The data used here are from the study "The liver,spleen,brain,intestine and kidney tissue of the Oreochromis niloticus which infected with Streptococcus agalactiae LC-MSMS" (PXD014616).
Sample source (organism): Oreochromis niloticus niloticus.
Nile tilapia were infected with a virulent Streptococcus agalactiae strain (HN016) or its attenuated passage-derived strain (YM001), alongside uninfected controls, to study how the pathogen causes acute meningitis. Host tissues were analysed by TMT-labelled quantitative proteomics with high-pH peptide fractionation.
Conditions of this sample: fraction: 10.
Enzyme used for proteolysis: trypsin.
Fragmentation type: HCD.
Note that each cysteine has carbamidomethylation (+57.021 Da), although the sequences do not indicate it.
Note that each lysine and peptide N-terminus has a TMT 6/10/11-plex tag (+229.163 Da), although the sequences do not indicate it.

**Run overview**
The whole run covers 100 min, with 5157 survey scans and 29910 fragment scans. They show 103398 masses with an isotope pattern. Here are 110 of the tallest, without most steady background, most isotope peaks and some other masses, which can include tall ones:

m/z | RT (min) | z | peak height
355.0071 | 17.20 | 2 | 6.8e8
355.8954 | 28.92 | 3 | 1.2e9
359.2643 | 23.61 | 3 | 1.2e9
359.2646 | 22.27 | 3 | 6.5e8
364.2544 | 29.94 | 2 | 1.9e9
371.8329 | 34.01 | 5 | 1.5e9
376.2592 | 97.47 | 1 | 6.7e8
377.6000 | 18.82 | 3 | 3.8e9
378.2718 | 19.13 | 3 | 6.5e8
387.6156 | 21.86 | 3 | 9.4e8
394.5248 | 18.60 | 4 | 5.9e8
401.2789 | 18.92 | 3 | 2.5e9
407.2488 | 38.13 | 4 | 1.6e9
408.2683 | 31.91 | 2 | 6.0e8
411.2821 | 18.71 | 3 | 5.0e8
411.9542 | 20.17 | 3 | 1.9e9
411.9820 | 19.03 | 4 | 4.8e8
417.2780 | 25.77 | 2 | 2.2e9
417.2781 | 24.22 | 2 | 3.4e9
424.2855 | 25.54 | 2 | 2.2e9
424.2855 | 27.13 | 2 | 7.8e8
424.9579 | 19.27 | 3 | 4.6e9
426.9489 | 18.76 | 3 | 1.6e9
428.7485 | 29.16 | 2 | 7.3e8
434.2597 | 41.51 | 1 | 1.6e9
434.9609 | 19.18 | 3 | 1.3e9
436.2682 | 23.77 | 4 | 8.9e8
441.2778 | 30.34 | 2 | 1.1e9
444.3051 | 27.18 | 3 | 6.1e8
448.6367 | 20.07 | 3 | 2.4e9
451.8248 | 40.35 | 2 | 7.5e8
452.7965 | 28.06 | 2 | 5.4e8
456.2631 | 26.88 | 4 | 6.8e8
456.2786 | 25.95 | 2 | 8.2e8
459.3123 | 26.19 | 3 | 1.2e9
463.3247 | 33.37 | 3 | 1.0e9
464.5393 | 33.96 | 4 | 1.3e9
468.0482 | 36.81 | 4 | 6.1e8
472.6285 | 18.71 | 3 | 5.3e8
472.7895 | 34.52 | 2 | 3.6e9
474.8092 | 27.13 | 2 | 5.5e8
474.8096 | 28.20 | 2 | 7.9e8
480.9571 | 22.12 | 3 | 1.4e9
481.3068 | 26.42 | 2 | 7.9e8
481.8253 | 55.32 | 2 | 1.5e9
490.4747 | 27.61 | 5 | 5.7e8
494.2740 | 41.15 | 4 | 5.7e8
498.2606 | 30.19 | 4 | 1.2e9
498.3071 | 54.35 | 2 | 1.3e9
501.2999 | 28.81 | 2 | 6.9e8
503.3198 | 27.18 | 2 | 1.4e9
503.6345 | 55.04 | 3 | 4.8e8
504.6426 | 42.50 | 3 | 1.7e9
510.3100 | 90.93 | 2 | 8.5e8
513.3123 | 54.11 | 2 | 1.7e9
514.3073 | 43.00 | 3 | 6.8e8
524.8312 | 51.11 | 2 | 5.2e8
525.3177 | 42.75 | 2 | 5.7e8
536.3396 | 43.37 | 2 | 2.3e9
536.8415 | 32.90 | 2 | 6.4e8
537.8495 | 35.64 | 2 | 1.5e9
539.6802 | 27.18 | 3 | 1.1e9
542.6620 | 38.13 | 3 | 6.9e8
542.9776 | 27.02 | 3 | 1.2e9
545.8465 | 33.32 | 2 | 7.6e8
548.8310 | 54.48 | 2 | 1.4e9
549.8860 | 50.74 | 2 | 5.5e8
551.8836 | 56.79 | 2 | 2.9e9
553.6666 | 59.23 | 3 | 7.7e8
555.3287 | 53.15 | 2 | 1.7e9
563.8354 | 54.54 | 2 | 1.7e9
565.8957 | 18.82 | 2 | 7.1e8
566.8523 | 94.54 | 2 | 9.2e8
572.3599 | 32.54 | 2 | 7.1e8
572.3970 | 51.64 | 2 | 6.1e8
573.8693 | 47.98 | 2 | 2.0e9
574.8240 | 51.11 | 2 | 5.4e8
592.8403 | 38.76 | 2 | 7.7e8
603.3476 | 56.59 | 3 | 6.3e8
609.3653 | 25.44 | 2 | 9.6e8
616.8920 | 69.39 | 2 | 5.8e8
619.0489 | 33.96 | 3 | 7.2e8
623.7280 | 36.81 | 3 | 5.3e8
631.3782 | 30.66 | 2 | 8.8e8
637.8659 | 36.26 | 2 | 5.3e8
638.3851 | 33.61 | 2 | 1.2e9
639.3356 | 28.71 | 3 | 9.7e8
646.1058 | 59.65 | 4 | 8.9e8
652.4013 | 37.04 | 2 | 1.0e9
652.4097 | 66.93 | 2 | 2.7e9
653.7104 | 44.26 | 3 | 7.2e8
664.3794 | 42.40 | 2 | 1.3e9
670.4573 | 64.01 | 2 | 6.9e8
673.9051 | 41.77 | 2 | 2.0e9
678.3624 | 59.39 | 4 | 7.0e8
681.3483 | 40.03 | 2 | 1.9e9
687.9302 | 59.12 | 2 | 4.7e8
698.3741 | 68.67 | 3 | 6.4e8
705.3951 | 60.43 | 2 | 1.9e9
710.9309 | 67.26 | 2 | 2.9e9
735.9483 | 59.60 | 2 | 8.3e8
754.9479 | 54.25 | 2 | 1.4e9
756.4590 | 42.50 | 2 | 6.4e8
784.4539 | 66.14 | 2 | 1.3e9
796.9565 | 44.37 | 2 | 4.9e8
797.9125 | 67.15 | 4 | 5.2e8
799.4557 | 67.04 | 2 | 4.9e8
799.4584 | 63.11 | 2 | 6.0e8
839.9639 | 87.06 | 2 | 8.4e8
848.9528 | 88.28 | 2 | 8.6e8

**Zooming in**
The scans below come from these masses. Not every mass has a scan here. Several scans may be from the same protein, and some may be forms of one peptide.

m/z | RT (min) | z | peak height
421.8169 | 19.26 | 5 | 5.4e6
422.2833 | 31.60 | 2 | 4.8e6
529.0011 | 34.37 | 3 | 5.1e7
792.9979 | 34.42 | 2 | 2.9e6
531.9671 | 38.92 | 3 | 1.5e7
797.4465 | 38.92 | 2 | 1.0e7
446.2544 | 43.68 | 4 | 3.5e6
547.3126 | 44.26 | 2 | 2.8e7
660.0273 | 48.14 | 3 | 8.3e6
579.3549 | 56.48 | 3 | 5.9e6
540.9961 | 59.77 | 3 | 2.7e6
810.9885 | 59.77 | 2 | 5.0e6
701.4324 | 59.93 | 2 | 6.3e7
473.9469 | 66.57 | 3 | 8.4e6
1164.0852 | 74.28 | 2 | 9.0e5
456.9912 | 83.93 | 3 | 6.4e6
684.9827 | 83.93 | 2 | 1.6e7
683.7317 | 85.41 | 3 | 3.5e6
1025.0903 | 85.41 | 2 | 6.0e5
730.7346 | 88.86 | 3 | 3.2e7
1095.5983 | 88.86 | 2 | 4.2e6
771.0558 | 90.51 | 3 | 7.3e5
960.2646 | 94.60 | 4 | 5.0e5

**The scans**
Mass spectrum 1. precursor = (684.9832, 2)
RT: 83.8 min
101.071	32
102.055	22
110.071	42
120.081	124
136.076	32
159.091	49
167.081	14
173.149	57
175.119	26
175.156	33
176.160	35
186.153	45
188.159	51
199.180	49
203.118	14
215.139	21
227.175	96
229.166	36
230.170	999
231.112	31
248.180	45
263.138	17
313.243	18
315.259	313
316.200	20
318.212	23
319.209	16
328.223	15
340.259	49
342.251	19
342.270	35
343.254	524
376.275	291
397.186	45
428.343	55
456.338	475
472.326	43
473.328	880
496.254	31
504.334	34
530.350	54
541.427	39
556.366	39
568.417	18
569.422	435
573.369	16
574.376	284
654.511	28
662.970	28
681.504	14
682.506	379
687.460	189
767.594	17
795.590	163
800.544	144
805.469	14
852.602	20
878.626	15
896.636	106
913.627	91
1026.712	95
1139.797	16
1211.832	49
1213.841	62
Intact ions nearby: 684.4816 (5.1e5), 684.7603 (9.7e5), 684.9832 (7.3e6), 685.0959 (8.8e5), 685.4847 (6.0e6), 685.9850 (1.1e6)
Peptide call: ILLLITPK, near certain
Annotated peaks: 199.180 (int. LL-CO) | 215.139 (int. IT) | 227.175 (int. LL) | 230.170 (intact tag) | 315.259 (a1) | 328.223 (int. LIT) | 340.259 (int. LLL) | 343.254 (b1) | 376.275 (y1) | 428.343 (a2) | 456.338 (b2) | 473.328 (y2) | 541.427 (a3) | 556.366 (y3-H2O) | 569.422 (b3) | 574.376 (y3) | 654.511 (a4) | 682.506 (b4) | 687.460 (y4) | 767.594 (a5) | 795.590 (b5) | 800.544 (y5) | 878.626 (b6-H2O) | 896.636 (b6) | 913.627 (y6) | 1026.712 (y7)

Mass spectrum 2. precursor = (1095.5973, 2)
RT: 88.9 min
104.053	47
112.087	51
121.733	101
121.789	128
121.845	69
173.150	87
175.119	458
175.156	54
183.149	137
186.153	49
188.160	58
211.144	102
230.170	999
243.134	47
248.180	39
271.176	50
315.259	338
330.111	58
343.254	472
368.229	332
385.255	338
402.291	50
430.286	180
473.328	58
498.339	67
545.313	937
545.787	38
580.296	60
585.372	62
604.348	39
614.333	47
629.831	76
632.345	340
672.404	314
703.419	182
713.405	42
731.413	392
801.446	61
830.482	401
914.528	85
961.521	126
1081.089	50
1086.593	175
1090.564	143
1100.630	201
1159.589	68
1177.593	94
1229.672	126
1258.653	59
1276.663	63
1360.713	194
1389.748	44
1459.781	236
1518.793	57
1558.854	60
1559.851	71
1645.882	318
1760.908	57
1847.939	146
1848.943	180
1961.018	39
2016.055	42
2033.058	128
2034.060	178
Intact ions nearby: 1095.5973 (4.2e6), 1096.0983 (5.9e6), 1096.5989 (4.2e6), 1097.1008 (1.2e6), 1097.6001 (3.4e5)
Peptide call: LSDSVVMESVLESSIPIR, near certain
Annotated peaks: 104.053 (Imm-M) | 112.087 (Imm-R-NH3) | 175.119 (y1) | 183.149 (int. IP-CO) | 211.144 (int. IP) | 230.170 (intact tag) | 243.134 (int. LE) | 271.176 (y2-NH3) | 315.259 (a1) | 343.254 (b1) | 368.229 (y3-NH3) | 385.255 (y3) | 402.291 (a2) | 430.286 (b2) | 498.339 (y4) | 545.313 (b3) | 585.372 (y5) | 604.348 (a4) | 614.333 (b4-H2O) | 632.345 (b4) | 672.404 (y6) | 703.419 (a5) | 713.405 (b5-H2O) | 731.413 (b5) | 801.446 (y7) | 830.482 (b6) | 914.528 (y8) | 961.521 (b7) | 1086.593 (p-H2O^2) | 1090.564 (b8) | 1100.630 (y10) | 1159.589 (b9-H2O) | 1177.593 (b9) | 1229.672 (y11) | 1258.653 (b10-H2O) | 1276.663 (b10) | 1360.713 (y12) | 1389.748 (b11) | 1459.781 (y13) | 1518.793 (b12) | 1558.854 (y14) | 1559.851 (y14+i) | 1645.882 (y15) | 1760.908 (y16) | 1847.939 (y17) | 1848.943 (y17+i)

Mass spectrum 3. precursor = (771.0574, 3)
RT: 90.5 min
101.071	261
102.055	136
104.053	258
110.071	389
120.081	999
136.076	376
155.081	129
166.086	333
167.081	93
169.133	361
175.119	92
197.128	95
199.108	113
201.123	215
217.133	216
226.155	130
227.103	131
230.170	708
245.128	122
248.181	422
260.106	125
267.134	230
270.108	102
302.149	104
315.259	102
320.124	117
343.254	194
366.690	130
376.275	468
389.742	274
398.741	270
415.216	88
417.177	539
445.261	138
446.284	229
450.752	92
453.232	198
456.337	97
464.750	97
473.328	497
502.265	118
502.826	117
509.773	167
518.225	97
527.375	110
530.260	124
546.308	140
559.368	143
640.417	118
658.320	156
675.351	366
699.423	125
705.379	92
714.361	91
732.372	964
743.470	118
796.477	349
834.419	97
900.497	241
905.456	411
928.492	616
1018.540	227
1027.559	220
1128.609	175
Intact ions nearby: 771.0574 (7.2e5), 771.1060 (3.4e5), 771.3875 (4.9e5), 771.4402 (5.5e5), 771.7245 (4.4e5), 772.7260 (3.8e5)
Peptide call: SQTEGPVVTPFGDIQMQTF, near certain
Annotated peaks: 101.071 (Imm-Q) | 102.055 (Imm-E) | 104.053 (Imm-M) | 120.081 (Imm-F) | 166.086 (y1) | 230.170 (intact tag) | 267.134 (y2) | 302.149 (int. PFG) | 320.124 (int. FGD) | 417.177 (int. PFGD) | 445.261 (b2) | 530.260 (int. PFGDI) | 546.308 (b3) | 658.320 (b4-NH3) | 675.351 (b4) | 714.361 (b5-H2O) | 732.372 (b5) | 900.497 (a7) | 928.492 (b7) | 1027.559 (b8) | 1128.609 (b9)

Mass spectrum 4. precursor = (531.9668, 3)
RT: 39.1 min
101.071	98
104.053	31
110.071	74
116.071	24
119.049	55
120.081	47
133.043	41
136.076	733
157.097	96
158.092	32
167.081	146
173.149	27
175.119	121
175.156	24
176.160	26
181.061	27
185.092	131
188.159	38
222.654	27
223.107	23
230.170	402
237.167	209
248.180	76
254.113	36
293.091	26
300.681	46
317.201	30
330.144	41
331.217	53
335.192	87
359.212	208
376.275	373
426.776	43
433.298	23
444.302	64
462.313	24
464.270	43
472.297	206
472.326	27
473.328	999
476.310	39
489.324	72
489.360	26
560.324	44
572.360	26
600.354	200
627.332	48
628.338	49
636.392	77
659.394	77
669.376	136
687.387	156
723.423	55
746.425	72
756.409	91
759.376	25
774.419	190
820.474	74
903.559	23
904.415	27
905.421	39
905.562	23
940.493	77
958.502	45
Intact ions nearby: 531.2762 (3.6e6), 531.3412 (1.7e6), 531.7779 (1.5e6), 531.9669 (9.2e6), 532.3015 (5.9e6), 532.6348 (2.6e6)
Peptide call: EIQSSPSYPK, near certain
Annotated peaks: 101.071 (Imm-Q) | 136.076 (Imm-Y) | 157.097 (int. SP-CO) | 167.081 (int. SP-H2O) | 185.092 (int. SP) | 230.170 (intact tag) | 237.167 (y2^2) | 331.217 (a1) | 359.212 (b1) | 376.275 (y1) | 444.302 (a2) | 472.297 (b2) | 473.328 (y2) | 572.360 (a3) | 600.354 (b3) | 636.392 (y3) | 659.394 (a4) | 669.376 (b4-H2O) | 687.387 (b4) | 723.423 (y4) | 746.425 (a5) | 756.409 (b5-H2O) | 774.419 (b5) | 820.474 (y5) | 940.493 (b7-H2O) | 958.502 (b7)

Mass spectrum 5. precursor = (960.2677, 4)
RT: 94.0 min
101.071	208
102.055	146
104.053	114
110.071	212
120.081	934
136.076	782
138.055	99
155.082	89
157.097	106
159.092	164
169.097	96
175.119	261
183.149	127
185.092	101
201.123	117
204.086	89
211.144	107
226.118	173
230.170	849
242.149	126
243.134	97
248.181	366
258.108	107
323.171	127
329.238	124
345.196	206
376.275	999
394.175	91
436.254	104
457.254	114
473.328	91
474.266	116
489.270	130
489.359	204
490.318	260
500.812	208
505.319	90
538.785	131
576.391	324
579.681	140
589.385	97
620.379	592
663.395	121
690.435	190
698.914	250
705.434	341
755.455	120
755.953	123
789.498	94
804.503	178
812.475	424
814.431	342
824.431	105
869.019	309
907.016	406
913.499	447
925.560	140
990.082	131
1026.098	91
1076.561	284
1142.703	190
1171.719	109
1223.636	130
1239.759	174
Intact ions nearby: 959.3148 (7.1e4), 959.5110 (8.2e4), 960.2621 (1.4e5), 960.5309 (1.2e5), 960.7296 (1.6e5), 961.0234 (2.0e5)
Peptide call: VCPIDVYFTIDTSETVALQESPPGALVESIK via the M+1 peak, very likely
Annotated peaks: 101.071 (Imm-Q) | 102.055 (Imm-E) | 120.081 (Imm-F) | 136.076 (Imm-Y) | 155.082 (int. PG) | 157.097 (int. SP-CO) | 183.149 (int. PI-CO) | 185.092 (int. SP) | 201.123 (int. TV) | 211.144 (int. PI) | 226.118 (int. PGA) | 230.170 (intact tag) | 242.149 (int. LQ) | 258.108 (int. QE) | 323.171 (int. PPGA) | 329.238 (b1) | 376.275 (y1) | 436.254 (int. PPGAL) | 489.270 (b2) | 489.359 (y2) | 576.391 (y3) | 620.379 (y10^2) | 705.434 (y4) | 804.503 (y5) | 814.431 (b5) | 913.499 (b6) | 1076.561 (b7) | 1142.703 (y9) | 1223.636 (b8) | 1239.759 (y10)

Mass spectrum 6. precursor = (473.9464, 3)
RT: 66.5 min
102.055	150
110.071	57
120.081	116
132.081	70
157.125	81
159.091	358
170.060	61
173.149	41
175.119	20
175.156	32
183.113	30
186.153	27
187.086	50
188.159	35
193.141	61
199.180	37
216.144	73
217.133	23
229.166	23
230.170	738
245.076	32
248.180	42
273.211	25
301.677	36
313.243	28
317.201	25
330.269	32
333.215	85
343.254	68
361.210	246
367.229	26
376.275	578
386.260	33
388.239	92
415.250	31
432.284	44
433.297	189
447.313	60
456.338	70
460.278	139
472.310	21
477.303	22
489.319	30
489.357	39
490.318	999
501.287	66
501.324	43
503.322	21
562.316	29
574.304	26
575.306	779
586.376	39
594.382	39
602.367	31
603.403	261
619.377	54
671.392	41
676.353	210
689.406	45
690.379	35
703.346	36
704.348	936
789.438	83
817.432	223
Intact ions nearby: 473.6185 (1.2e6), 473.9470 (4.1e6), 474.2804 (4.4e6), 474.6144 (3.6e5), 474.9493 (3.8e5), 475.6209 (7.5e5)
Peptide call: MVDELLNK, near certain
Annotated peaks: 102.055 (Imm-E) | 230.170 (intact tag) | 245.076 (int. DE) | 333.215 (a1) | 361.210 (b1) | 376.275 (y1) | 432.284 (a2) | 460.278 (b2) | 472.310 (y2-H2O) | 490.318 (y2) | 575.306 (b3) | 586.376 (y3-NH3) | 603.403 (y3) | 676.353 (a4) | 704.348 (b4) | 789.438 (a5) | 817.432 (b5)
Probable co-eluting peptide: SAITSLWGK (3+, m/z 474.29): 388.239 (b2) | 433.297 (y2) | 501.324 (b3) | 602.367 (b4) | 619.377 (y3) | 689.406 (b5)

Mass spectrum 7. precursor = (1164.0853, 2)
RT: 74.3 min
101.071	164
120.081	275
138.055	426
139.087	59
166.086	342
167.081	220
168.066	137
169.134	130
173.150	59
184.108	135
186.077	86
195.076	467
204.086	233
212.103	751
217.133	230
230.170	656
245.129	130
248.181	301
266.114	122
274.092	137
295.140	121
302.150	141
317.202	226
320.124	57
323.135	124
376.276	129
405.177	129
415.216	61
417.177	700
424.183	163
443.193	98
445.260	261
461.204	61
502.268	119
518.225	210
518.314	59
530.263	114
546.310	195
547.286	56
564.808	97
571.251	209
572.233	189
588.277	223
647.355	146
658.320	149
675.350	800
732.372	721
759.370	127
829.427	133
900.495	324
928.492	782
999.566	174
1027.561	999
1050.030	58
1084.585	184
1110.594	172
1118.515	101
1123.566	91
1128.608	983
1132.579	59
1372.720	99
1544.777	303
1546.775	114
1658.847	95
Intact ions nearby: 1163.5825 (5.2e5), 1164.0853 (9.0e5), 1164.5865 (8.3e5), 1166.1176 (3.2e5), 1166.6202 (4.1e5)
Relative to scan 3, this peptide measures about 16.01 Da heavier. The peaks in common include that scan's b2, b3, b4, b5, b7, b8, b9 and y1.
Peptide call: SQTEGPVVTPFGDIQM(+15.99)QTF, very likely
Annotated peaks: 101.071 (Imm-Q) | 120.081 (Imm-F) | 166.086 (y1) | 217.133 (int. PF-CO) | 230.170 (intact tag) | 245.129 (int. PF) | 302.150 (int. PFG) | 317.202 (b1) | 320.124 (int. FGD) | 417.177 (int. PFGD) | 445.260 (b2) | 518.314 (a3) | 530.263 (int. PFGDI) | 546.310 (b3) | 647.355 (a4) | 658.320 (b4-NH3) | 675.350 (b4) | 732.372 (b5) | 829.427 (b6) | 900.495 (a7) | 928.492 (b7) | 999.566 (a8) | 1027.561 (b8) | 1110.594 (b9-H2O) | 1128.608 (b9) | 1372.720 (b11) | 1544.777 (b13)

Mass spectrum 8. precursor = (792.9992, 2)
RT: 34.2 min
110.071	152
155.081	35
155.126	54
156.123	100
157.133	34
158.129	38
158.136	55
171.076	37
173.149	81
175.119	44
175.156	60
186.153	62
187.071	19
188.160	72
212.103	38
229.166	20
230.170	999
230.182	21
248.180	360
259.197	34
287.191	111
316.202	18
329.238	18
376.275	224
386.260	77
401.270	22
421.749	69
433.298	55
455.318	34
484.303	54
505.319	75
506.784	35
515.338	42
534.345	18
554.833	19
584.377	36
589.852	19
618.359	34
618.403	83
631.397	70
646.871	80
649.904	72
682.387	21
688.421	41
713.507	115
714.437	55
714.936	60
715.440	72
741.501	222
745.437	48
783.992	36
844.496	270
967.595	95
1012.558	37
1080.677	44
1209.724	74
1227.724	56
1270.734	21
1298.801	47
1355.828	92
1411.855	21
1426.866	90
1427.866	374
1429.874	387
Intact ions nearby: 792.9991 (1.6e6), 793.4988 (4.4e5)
Peptide call: GPKPEIEK, very likely
Annotated peaks: 230.170 (intact tag) | 259.197 (a1) | 287.191 (b1) | 376.275 (y1) | 484.303 (b5^2) | 505.319 (y2) | 618.403 (y3) | 649.904 (y7^2) | 713.507 (a3) | 741.501 (b3) | 783.992 (p-H2O^2) | 844.496 (y5) | 967.595 (b5) | 1080.677 (b6) | 1209.724 (b7) | 1298.801 (y7)

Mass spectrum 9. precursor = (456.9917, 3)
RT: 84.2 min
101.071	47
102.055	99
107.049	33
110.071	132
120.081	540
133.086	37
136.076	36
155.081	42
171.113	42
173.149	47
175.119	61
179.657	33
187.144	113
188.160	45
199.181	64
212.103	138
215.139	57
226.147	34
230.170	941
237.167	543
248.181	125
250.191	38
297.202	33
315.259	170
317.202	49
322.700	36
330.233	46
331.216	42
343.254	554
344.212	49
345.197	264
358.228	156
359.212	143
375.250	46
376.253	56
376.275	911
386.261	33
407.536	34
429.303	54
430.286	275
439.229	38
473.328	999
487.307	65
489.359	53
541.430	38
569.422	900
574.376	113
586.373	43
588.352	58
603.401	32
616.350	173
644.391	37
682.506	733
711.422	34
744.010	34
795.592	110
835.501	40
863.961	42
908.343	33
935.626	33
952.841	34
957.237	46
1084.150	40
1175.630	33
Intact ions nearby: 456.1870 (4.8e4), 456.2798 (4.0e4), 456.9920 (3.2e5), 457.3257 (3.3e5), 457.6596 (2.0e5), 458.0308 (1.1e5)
The same neutral mass as scan 1, in a different charge state and at about the same time. The peaks in common include that scan's b1, b3, b4, b5, y1, y2 and y3.
Peptide call: ILLLITPK, near certain
Annotated peaks: 187.144 (int. IT-CO) | 215.139 (int. IT) | 230.170 (intact tag) | 237.167 (y2^2) | 315.259 (a1) | 343.254 (b1) | 376.275 (y1) | 473.328 (y2) | 541.430 (a3) | 569.422 (b3) | 574.376 (y3) | 682.506 (b4) | 795.592 (b5)

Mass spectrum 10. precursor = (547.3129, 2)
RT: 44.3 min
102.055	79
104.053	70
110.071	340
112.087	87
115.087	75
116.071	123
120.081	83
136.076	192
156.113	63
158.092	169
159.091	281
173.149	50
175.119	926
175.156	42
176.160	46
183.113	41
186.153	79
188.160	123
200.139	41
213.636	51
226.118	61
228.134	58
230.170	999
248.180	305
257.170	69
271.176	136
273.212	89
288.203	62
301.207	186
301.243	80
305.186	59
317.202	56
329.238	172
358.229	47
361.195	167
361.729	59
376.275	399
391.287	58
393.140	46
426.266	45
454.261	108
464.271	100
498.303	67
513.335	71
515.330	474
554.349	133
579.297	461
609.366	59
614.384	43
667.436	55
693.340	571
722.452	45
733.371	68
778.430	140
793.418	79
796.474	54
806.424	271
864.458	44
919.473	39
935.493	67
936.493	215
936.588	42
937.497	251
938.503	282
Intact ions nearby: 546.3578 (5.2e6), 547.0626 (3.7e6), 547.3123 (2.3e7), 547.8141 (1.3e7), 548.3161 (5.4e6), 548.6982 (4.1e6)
Peptide call: AYDNLIR, near certain
Annotated peaks: 112.087 (Imm-R-NH3) | 136.076 (Imm-Y) | 158.092 (y1-NH3) | 175.119 (y1) | 230.170 (intact tag) | 271.176 (y2-NH3) | 273.212 (a1) | 288.203 (y2) | 301.207 (b1) | 393.140 (int. YDN) | 464.271 (b2) | 498.303 (y4-NH3) | 515.330 (y4) | 579.297 (b3) | 693.340 (b4) | 778.430 (a5) | 793.418 (y6) | 806.424 (b5)

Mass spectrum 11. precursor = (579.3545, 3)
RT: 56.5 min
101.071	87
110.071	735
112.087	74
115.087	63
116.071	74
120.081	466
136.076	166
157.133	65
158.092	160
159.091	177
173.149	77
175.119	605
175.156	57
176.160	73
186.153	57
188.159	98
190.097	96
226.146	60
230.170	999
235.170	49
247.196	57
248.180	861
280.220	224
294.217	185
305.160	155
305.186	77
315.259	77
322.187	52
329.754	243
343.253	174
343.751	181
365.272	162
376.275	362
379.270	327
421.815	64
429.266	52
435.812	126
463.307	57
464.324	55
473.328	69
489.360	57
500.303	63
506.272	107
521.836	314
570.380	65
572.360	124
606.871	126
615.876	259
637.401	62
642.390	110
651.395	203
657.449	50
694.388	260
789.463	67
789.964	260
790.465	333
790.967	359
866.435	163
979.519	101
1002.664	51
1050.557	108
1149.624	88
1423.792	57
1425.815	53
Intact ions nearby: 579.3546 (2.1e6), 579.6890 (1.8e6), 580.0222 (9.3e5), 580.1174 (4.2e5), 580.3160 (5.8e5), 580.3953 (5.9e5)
Peptide call: KVALGDTSAIFR, near certain
Annotated peaks: 112.087 (Imm-R-NH3) | 120.081 (Imm-F) | 158.092 (y1-NH3) | 175.119 (y1) | 230.170 (intact tag) | 294.217 (b1^2) | 305.160 (y2-NH3) | 322.187 (y2) | 343.751 (b2^2) | 379.270 (b3^2) | 435.812 (b4^2) | 464.324 (b5^2) | 521.836 (b6^2) | 572.360 (b7^2) | 606.871 (b8-H2O^2) | 615.876 (b8^2) | 642.390 (b9-H2O^2) | 651.395 (b9^2) | 694.388 (y6) | 866.435 (y8) | 979.519 (y9) | 1050.557 (y10) | 1149.624 (y11)

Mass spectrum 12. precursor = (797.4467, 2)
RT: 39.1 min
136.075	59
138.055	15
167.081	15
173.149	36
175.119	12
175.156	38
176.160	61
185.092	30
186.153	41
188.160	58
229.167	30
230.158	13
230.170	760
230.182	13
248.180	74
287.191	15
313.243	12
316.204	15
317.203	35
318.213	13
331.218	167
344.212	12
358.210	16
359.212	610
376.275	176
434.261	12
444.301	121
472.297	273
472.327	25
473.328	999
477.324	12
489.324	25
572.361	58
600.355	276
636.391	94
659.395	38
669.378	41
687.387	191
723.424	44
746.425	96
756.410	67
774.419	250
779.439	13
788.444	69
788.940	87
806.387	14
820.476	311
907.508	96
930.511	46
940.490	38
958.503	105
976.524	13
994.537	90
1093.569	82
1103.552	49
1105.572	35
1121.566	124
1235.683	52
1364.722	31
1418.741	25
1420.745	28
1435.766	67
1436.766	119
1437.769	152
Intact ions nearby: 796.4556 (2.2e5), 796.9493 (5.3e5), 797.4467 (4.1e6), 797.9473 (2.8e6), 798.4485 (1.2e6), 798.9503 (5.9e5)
Same neutral mass as scan 4, in a different charge state and at about the same time. Shared peaks include that scan's b4, b5, b7, y1, y2, y3, y4 and y5.
Peptide call: EIQSSPSYPK, near certain
Annotated peaks: 136.075 (Imm-Y) | 167.081 (int. SP-H2O) | 185.092 (int. SP) | 230.170 (intact tag) | 331.218 (a1) | 359.212 (b1) | 376.275 (y1) | 444.301 (a2) | 472.297 (b2) | 473.328 (y2) | 572.361 (a3) | 600.355 (b3) | 636.391 (y3) | 659.395 (a4) | 669.378 (b4-H2O) | 687.387 (b4) | 723.424 (y4) | 746.425 (a5) | 756.410 (b5-H2O) | 774.419 (b5) | 788.444 (p-H2O^2) | 788.940 (p-NH3^2) | 820.476 (y5) | 907.508 (y6) | 930.511 (a7) | 940.490 (b7-H2O) | 958.503 (b7) | 976.524 (y7-H2O) | 994.537 (y7) | 1093.569 (a8) | 1103.552 (b8-H2O) | 1105.572 (y8-NH3) | 1121.566 (b8) | 1235.683 (y9)

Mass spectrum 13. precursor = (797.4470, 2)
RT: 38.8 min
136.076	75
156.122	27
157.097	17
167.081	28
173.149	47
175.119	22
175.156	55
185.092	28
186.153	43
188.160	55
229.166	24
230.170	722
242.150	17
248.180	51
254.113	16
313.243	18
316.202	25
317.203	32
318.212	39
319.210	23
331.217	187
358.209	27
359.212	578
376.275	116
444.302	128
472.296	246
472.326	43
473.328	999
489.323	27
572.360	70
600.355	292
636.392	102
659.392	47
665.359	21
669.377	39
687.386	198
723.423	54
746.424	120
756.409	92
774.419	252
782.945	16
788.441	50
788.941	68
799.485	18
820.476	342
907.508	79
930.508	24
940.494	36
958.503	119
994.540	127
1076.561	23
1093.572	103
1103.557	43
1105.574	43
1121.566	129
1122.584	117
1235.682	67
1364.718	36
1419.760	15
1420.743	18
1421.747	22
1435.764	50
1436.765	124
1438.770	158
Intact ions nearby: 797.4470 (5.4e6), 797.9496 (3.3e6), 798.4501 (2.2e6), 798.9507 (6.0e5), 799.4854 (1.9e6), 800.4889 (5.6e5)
The same precursor as scan 12 and at about the same time. Recurring here: that scan's y1, y2, y3, y4, y5, y6, y7 and y9.
Peptide call: EIQSSPSYPK, near certain
Annotated peaks: 136.076 (Imm-Y) | 157.097 (int. SP-CO) | 167.081 (int. SP-H2O) | 185.092 (int. SP) | 230.170 (intact tag) | 242.150 (int. IQ) | 331.217 (a1) | 359.212 (b1) | 376.275 (y1) | 444.302 (a2) | 472.296 (b2) | 473.328 (y2) | 572.360 (a3) | 600.355 (b3) | 636.392 (y3) | 659.392 (a4) | 669.377 (b4-H2O) | 687.386 (b4) | 723.423 (y4) | 746.424 (a5) | 756.409 (b5-H2O) | 774.419 (b5) | 788.441 (p-H2O^2) | 788.941 (p-NH3^2) | 820.476 (y5) | 907.508 (y6) | 930.508 (a7) | 940.494 (b7-H2O) | 958.503 (b7) | 994.540 (y7) | 1093.572 (a8) | 1103.557 (b8-H2O) | 1105.574 (y8-NH3) | 1121.566 (b8) | 1235.682 (y9)

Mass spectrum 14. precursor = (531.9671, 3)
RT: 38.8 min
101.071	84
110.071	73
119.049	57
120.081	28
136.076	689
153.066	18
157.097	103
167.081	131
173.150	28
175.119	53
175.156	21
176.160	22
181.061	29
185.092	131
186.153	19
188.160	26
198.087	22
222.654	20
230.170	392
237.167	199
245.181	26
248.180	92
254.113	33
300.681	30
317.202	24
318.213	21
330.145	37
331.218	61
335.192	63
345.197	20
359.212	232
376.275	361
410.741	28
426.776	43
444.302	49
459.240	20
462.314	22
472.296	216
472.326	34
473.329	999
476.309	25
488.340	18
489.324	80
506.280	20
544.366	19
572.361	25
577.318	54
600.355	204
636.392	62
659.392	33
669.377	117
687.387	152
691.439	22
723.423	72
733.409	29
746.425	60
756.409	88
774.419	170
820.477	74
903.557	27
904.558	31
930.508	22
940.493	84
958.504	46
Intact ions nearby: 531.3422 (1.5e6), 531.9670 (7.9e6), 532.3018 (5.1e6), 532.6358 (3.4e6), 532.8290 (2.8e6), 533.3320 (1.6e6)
The same neutral mass as scan 13, at another charge and at about the same time. Shared peaks include that scan's b4, b5, b7, y1, y2, y3, y4 and y5.
Peptide call: EIQSSPSYPK, near certain
Annotated peaks: 101.071 (Imm-Q) | 136.076 (Imm-Y) | 157.097 (int. SP-CO) | 167.081 (int. SP-H2O) | 185.092 (int. SP) | 230.170 (intact tag) | 237.167 (y2^2) | 331.218 (a1) | 359.212 (b1) | 376.275 (y1) | 410.741 (y5^2) | 444.302 (a2) | 472.296 (b2) | 473.329 (y2) | 572.361 (a3) | 600.355 (b3) | 636.392 (y3) | 659.392 (a4) | 669.377 (b4-H2O) | 687.387 (b4) | 723.423 (y4) | 746.425 (a5) | 756.409 (b5-H2O) | 774.419 (b5) | 820.477 (y5) | 930.508 (a7) | 940.493 (b7-H2O) | 958.504 (b7)

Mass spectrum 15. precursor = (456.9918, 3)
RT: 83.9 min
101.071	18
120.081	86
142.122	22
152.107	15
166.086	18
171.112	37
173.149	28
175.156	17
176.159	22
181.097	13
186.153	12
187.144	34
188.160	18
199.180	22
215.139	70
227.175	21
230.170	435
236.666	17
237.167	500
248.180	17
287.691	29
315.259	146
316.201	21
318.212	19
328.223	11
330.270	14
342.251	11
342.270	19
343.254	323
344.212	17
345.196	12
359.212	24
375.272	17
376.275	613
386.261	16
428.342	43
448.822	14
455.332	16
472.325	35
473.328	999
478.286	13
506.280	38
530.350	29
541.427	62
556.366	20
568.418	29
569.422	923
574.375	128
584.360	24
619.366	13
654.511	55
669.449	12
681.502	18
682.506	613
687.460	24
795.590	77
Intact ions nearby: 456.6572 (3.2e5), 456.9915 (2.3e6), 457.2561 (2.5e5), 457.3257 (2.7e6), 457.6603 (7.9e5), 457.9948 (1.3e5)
The same precursor as scan 9 and at about the same time. Recurring here: that scan's b1, b3, b4, b5, y1, y2, y2^2 and y3.
Peptide call: ILLLITPK, near certain
Annotated peaks: 187.144 (int. IT-CO) | 199.180 (int. LL-CO) | 215.139 (int. IT) | 227.175 (int. LL) | 230.170 (intact tag) | 237.167 (y2^2) | 287.691 (y3^2) | 315.259 (a1) | 328.223 (int. LIT) | 343.254 (b1) | 376.275 (y1) | 428.342 (a2) | 473.328 (y2) | 541.427 (a3) | 556.366 (y3-H2O) | 569.422 (b3) | 574.375 (y3) | 654.511 (a4) | 669.449 (y4-H2O) | 682.506 (b4) | 687.460 (y4) | 795.590 (b5)

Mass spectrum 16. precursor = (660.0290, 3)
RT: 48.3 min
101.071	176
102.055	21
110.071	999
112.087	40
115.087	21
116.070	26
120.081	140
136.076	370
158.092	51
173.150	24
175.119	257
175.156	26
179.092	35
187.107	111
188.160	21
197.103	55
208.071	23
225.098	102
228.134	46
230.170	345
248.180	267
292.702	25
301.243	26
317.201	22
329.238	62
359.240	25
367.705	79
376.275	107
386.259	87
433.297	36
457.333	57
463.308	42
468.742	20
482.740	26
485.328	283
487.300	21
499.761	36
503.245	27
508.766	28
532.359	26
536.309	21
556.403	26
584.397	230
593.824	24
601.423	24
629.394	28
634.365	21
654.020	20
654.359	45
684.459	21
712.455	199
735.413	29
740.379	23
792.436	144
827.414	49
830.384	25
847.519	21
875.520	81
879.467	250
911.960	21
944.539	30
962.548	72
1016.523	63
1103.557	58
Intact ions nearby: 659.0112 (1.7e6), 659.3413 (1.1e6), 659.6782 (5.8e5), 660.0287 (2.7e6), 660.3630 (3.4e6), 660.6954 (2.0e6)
Peptide call: VGVVQYSHSGTFQAIR, near certain
Annotated peaks: 101.071 (Imm-Q) | 110.071 (Imm-H) | 112.087 (Imm-R-NH3) | 120.081 (Imm-F) | 136.076 (Imm-Y) | 158.092 (y1-NH3) | 175.119 (y1) | 197.103 (int. SH-CO) | 225.098 (int. SH) | 228.134 (int. VQ) | 230.170 (intact tag) | 301.243 (a1) | 329.238 (b1) | 359.240 (y3) | 386.259 (b2) | 457.333 (a3) | 485.328 (b3) | 487.300 (y4) | 499.761 (y9-H2O^2) | 508.766 (y9^2) | 556.403 (a4) | 584.397 (b4) | 593.824 (b9^2) | 634.365 (y5) | 654.020 (p-H2O^3) | 654.359 (p-H2O^3+i) | 684.459 (a5) | 712.455 (b5) | 735.413 (y6) | 792.436 (y7) | 847.519 (a6) | 875.520 (b6) | 879.467 (y8) | 944.539 (b7-H2O) | 962.548 (b7) | 1016.523 (y9) | 1103.557 (y10)

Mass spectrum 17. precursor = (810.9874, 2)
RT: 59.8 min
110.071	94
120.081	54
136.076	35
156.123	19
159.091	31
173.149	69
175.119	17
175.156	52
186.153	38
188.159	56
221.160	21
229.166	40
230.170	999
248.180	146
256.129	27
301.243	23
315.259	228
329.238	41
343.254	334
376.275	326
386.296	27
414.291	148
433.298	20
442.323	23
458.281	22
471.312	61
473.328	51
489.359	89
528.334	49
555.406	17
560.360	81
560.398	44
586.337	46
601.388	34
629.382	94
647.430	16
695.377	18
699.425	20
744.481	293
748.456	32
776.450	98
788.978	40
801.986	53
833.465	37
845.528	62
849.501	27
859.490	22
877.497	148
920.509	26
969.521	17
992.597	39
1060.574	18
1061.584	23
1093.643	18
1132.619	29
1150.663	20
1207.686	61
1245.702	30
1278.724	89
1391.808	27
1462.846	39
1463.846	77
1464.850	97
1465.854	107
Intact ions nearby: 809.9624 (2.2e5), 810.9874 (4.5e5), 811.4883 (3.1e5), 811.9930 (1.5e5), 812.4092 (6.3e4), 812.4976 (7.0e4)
Peptide call: IAGGTFTPSALK, near certain
Annotated peaks: 120.081 (Imm-F) | 230.170 (intact tag) | 256.129 (int. PSA) | 315.259 (a1) | 343.254 (b1) | 376.275 (y1) | 386.296 (a2) | 414.291 (b2) | 471.312 (b3) | 489.359 (y2) | 528.334 (b4) | 560.398 (y3) | 601.388 (a5) | 629.382 (b5) | 647.430 (y4) | 744.481 (y5) | 748.456 (a6) | 776.450 (b6) | 801.986 (p-H2O^2) | 845.528 (y6) | 849.501 (a7) | 859.490 (b7-H2O) | 877.497 (b7) | 992.597 (y7) | 1061.584 (b9) | 1093.643 (y8) | 1132.619 (b10) | 1150.663 (y9) | 1207.686 (y10) | 1245.702 (b11) | 1278.724 (y11)

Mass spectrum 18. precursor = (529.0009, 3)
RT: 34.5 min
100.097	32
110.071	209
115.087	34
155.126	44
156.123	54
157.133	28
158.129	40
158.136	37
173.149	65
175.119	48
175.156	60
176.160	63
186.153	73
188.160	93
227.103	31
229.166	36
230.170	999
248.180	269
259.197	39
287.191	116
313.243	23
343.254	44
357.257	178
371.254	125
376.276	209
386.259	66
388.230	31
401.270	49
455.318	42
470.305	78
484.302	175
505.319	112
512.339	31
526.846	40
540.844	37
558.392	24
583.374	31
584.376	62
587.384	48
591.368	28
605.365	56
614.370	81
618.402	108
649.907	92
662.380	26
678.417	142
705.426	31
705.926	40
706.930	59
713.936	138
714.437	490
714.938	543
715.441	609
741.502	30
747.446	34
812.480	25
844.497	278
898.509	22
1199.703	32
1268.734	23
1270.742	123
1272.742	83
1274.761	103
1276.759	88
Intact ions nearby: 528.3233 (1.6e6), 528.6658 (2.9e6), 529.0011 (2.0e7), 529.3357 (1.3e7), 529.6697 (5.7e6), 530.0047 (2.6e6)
The same neutral mass as scan 8, in a different charge state and at about the same time. The peaks in common include scan 8's b1, b3, b5^2, y1, y2, y3, y5 and y7^2.
Peptide call: GPKPEIEK, near certain
Annotated peaks: 230.170 (intact tag) | 259.197 (a1) | 287.191 (b1) | 371.254 (b3^2) | 376.276 (y1) | 484.302 (b5^2) | 505.319 (y2) | 540.844 (b6^2) | 605.365 (b7^2) | 618.402 (y3) | 649.907 (y7^2) | 741.502 (b3) | 747.446 (y4) | 844.497 (y5)

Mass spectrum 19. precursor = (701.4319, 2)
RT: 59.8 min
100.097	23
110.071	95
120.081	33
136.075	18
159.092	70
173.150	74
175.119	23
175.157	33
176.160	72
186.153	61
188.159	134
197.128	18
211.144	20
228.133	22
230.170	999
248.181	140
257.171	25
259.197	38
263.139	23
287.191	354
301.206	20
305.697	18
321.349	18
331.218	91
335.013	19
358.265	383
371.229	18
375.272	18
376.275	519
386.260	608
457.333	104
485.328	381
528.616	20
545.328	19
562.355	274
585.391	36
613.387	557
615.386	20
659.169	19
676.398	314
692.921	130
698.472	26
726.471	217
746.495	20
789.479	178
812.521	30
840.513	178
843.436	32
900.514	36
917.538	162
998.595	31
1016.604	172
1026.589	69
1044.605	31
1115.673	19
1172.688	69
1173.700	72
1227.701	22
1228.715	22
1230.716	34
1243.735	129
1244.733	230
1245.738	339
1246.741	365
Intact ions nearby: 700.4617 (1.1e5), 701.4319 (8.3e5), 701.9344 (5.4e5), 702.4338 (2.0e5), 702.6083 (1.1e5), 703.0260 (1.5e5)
Peptide call: GVVQINWK, near certain
Annotated peaks: 159.092 (Imm-W) | 228.133 (int. VQ) | 230.170 (intact tag) | 259.197 (a1) | 287.191 (b1) | 358.265 (a2) | 376.275 (y1) | 386.260 (b2) | 457.333 (a3) | 485.328 (b3) | 545.328 (y2-NH3) | 562.355 (y2) | 585.391 (a4) | 613.387 (b4) | 676.398 (y3) | 692.921 (p-NH3^2) | 698.472 (a5) | 726.471 (b5) | 789.479 (y4) | 812.521 (a6) | 840.513 (b6) | 900.514 (y5-NH3) | 917.538 (y5) | 998.595 (a7) | 1016.604 (y6) | 1026.589 (b7) | 1115.673 (y7)

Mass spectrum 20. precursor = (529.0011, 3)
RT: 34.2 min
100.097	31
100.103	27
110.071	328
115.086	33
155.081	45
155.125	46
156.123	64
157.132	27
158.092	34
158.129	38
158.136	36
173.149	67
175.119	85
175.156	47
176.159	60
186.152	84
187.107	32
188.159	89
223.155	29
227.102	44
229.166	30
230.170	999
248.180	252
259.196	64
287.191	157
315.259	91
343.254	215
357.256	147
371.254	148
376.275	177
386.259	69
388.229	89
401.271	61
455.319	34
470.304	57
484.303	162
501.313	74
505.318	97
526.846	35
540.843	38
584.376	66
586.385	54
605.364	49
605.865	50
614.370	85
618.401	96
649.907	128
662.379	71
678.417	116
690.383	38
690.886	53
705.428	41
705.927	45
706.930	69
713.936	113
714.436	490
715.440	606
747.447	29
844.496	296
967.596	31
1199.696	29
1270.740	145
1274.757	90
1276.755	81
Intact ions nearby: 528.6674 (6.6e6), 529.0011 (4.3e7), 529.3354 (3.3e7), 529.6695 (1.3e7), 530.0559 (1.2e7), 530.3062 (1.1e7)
Same precursor as scan 18 and at about the same time. Recurring here: that scan's b6^2, b7^2, y1, y2, y3, y4, y5 and y7^2.
Peptide call: GPKPEIEK, near certain
Annotated peaks: 230.170 (intact tag) | 259.196 (a1) | 287.191 (b1) | 371.254 (b3^2) | 376.275 (y1) | 484.303 (b5^2) | 505.318 (y2) | 540.843 (b6^2) | 605.364 (b7^2) | 605.865 (b7^2+i) | 618.401 (y3) | 649.907 (y7^2) | 747.447 (y4) | 844.496 (y5) | 967.596 (b5)

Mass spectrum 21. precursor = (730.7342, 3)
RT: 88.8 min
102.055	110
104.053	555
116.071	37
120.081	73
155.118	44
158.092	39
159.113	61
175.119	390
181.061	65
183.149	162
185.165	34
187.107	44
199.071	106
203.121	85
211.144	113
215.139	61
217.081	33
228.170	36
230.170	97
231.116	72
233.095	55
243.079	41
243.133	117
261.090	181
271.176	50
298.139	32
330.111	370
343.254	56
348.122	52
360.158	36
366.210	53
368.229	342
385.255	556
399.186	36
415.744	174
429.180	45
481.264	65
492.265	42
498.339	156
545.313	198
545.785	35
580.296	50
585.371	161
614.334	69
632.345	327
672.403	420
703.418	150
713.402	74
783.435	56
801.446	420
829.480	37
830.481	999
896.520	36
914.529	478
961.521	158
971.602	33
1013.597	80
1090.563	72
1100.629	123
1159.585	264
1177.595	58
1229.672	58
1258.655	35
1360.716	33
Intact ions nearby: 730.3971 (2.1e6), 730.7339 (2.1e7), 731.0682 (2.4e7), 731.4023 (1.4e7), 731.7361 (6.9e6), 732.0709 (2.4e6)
Same neutral mass as scan 2, at another charge and at about the same time. The peaks in common include that scan's y4, y5, y6, y7, y8, y10, y11 and y12.
Peptide call: LSDSVVMESVLESSIPIR, near certain
Annotated peaks: 102.055 (Imm-E) | 104.053 (Imm-M) | 158.092 (y1-NH3) | 159.113 (int. SV-CO) | 175.119 (y1) | 183.149 (int. IP-CO) | 187.107 (int. SV) | 199.071 (int. ES-H2O) | 203.121 (int. VM-CO) | 211.144 (int. IP) | 215.139 (int. LE-CO) | 217.081 (int. ES) | 230.170 (intact tag) | 231.116 (int. VM) | 233.095 (int. ME-CO) | 243.079 (int. ME-H2O) | 243.133 (int. LE) | 261.090 (int. ME) | 271.176 (y2-NH3) | 330.111 (int. MES-H2O) | 343.254 (b1) | 348.122 (int. MES) | 360.158 (int. VME) | 368.229 (y3-NH3) | 385.255 (y3) | 498.339 (y4) | 545.313 (b3) | 585.371 (y5) | 614.334 (b4-H2O) | 632.345 (b4) | 672.403 (y6) | 713.402 (b5-H2O) | 783.435 (y7-H2O) | 801.446 (y7) | 830.481 (b6) | 896.520 (y8-H2O) | 914.529 (y8) | 961.521 (b7) | 1013.597 (y9) | 1090.563 (b8) | 1100.629 (y10) | 1159.585 (b9-H2O) | 1177.595 (b9) | 1229.672 (y11) | 1258.655 (b10-H2O) | 1360.716 (y12)

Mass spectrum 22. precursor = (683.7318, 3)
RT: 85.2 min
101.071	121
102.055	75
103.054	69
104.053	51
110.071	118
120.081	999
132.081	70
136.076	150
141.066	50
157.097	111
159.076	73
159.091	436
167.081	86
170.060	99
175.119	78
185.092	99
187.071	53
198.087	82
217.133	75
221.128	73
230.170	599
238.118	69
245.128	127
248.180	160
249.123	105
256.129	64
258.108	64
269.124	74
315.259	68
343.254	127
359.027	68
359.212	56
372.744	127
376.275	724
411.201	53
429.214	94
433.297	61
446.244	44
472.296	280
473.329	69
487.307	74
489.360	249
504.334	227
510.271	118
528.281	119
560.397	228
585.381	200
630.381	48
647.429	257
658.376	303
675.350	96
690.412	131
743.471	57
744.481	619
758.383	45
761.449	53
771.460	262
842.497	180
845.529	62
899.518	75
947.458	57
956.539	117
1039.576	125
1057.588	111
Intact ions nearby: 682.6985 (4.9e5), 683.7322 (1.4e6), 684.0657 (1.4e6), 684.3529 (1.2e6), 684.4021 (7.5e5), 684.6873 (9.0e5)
Relative to scan 17, the neutral mass is about 428.21 Da heavier. Shared peaks include scan 17's b1, y1, y2, y3, y4, y5 and y6. Shifted by that mass: that scan's b2 to 842.497 (b5 here), b3 to 899.518 (b6 here), b4 to 956.539 (b7 here), b5 to 1057.588 (b8 here).
Peptide call: LEWIAGGTFTPSALK, near certain
Annotated peaks: 102.055 (Imm-E) | 120.081 (Imm-F) | 141.066 (int. GT-H2O) | 157.097 (int. PS-CO) | 159.076 (int. GT) | 159.091 (Imm-W) | 167.081 (int. PS-H2O) | 185.092 (int. PS) | 221.128 (int. TF-CO) | 230.170 (intact tag) | 238.118 (int. PSA-H2O) | 249.123 (int. TF) | 256.129 (int. PSA) | 315.259 (a1) | 343.254 (b1) | 372.744 (y5^2) | 376.275 (y1) | 411.201 (int. EWI-H2O) | 429.214 (int. EWI) | 472.296 (b2) | 489.360 (y2) | 560.397 (y3) | 630.381 (a3) | 647.429 (y4) | 658.376 (b3) | 744.481 (y5) | 771.460 (b4) | 842.497 (b5) | 845.529 (y6) | 899.518 (b6) | 956.539 (b7) | 1039.576 (b8-H2O) | 1057.588 (b8)

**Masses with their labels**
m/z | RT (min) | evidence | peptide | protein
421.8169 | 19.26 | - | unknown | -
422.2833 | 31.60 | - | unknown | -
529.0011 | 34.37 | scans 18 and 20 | GPKPEIEK | SLC4A1
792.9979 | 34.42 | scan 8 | GPKPEIEK | SLC4A1
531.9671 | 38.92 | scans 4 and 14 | EIQSSPSYPK | COL6A2
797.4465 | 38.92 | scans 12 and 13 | EIQSSPSYPK | COL6A2
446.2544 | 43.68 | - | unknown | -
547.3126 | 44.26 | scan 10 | AYDNLIR | COL6A2
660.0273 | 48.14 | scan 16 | VGVVQYSHSGTFQAIR | COL6A2
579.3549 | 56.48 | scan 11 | KVALGDTSAIFR | COL6A2
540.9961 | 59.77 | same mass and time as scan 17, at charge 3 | IAGGTFTPSALK | COL6A2
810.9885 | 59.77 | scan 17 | IAGGTFTPSALK | COL6A2
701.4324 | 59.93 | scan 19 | GVVQINWK | COL6A2
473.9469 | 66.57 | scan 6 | MVDELLNK | SLC4A1
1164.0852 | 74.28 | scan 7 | SQTEGPVVTPFGDIQM(+15.99)QTF | SLC4A1
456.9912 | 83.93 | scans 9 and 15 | ILLLITPK | SLC4A1
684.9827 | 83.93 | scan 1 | ILLLITPK | SLC4A1
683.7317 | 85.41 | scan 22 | LEWIAGGTFTPSALK | COL6A2
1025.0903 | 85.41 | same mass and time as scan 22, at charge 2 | LEWIAGGTFTPSALK | COL6A2
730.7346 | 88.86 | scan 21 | LSDSVVMESVLESSIPIR | SLC4A1
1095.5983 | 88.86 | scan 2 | LSDSVVMESVLESSIPIR | SLC4A1
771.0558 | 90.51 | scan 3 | SQTEGPVVTPFGDIQMQTF | SLC4A1
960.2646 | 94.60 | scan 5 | VCPIDVYFTIDTSETVALQESPPGALVESIK via the M+1 peak | COL6A2

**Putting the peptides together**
- Scans 1, 2, 3, 6, 7, 8, 9, 15, 18, 20 and 21: 5 peptides of Anion exchange protein (SLC4A1, I3IWJ6). These scans cover residues 153-160, 180-198, 233-250, 757-764 and 818-825 of its 908 residues.
- Scans 4, 5, 10, 11, 12, 13, 14, 16, 17, 19 and 22: 8 peptides of Collagen alpha-2(VI) chain (COL6A2, A0A669DD31). These scans cover residues 29-59, 76-83, 131-140, 681-696, 715-729, 731-737 and 1010-1021 of its 1042 residues.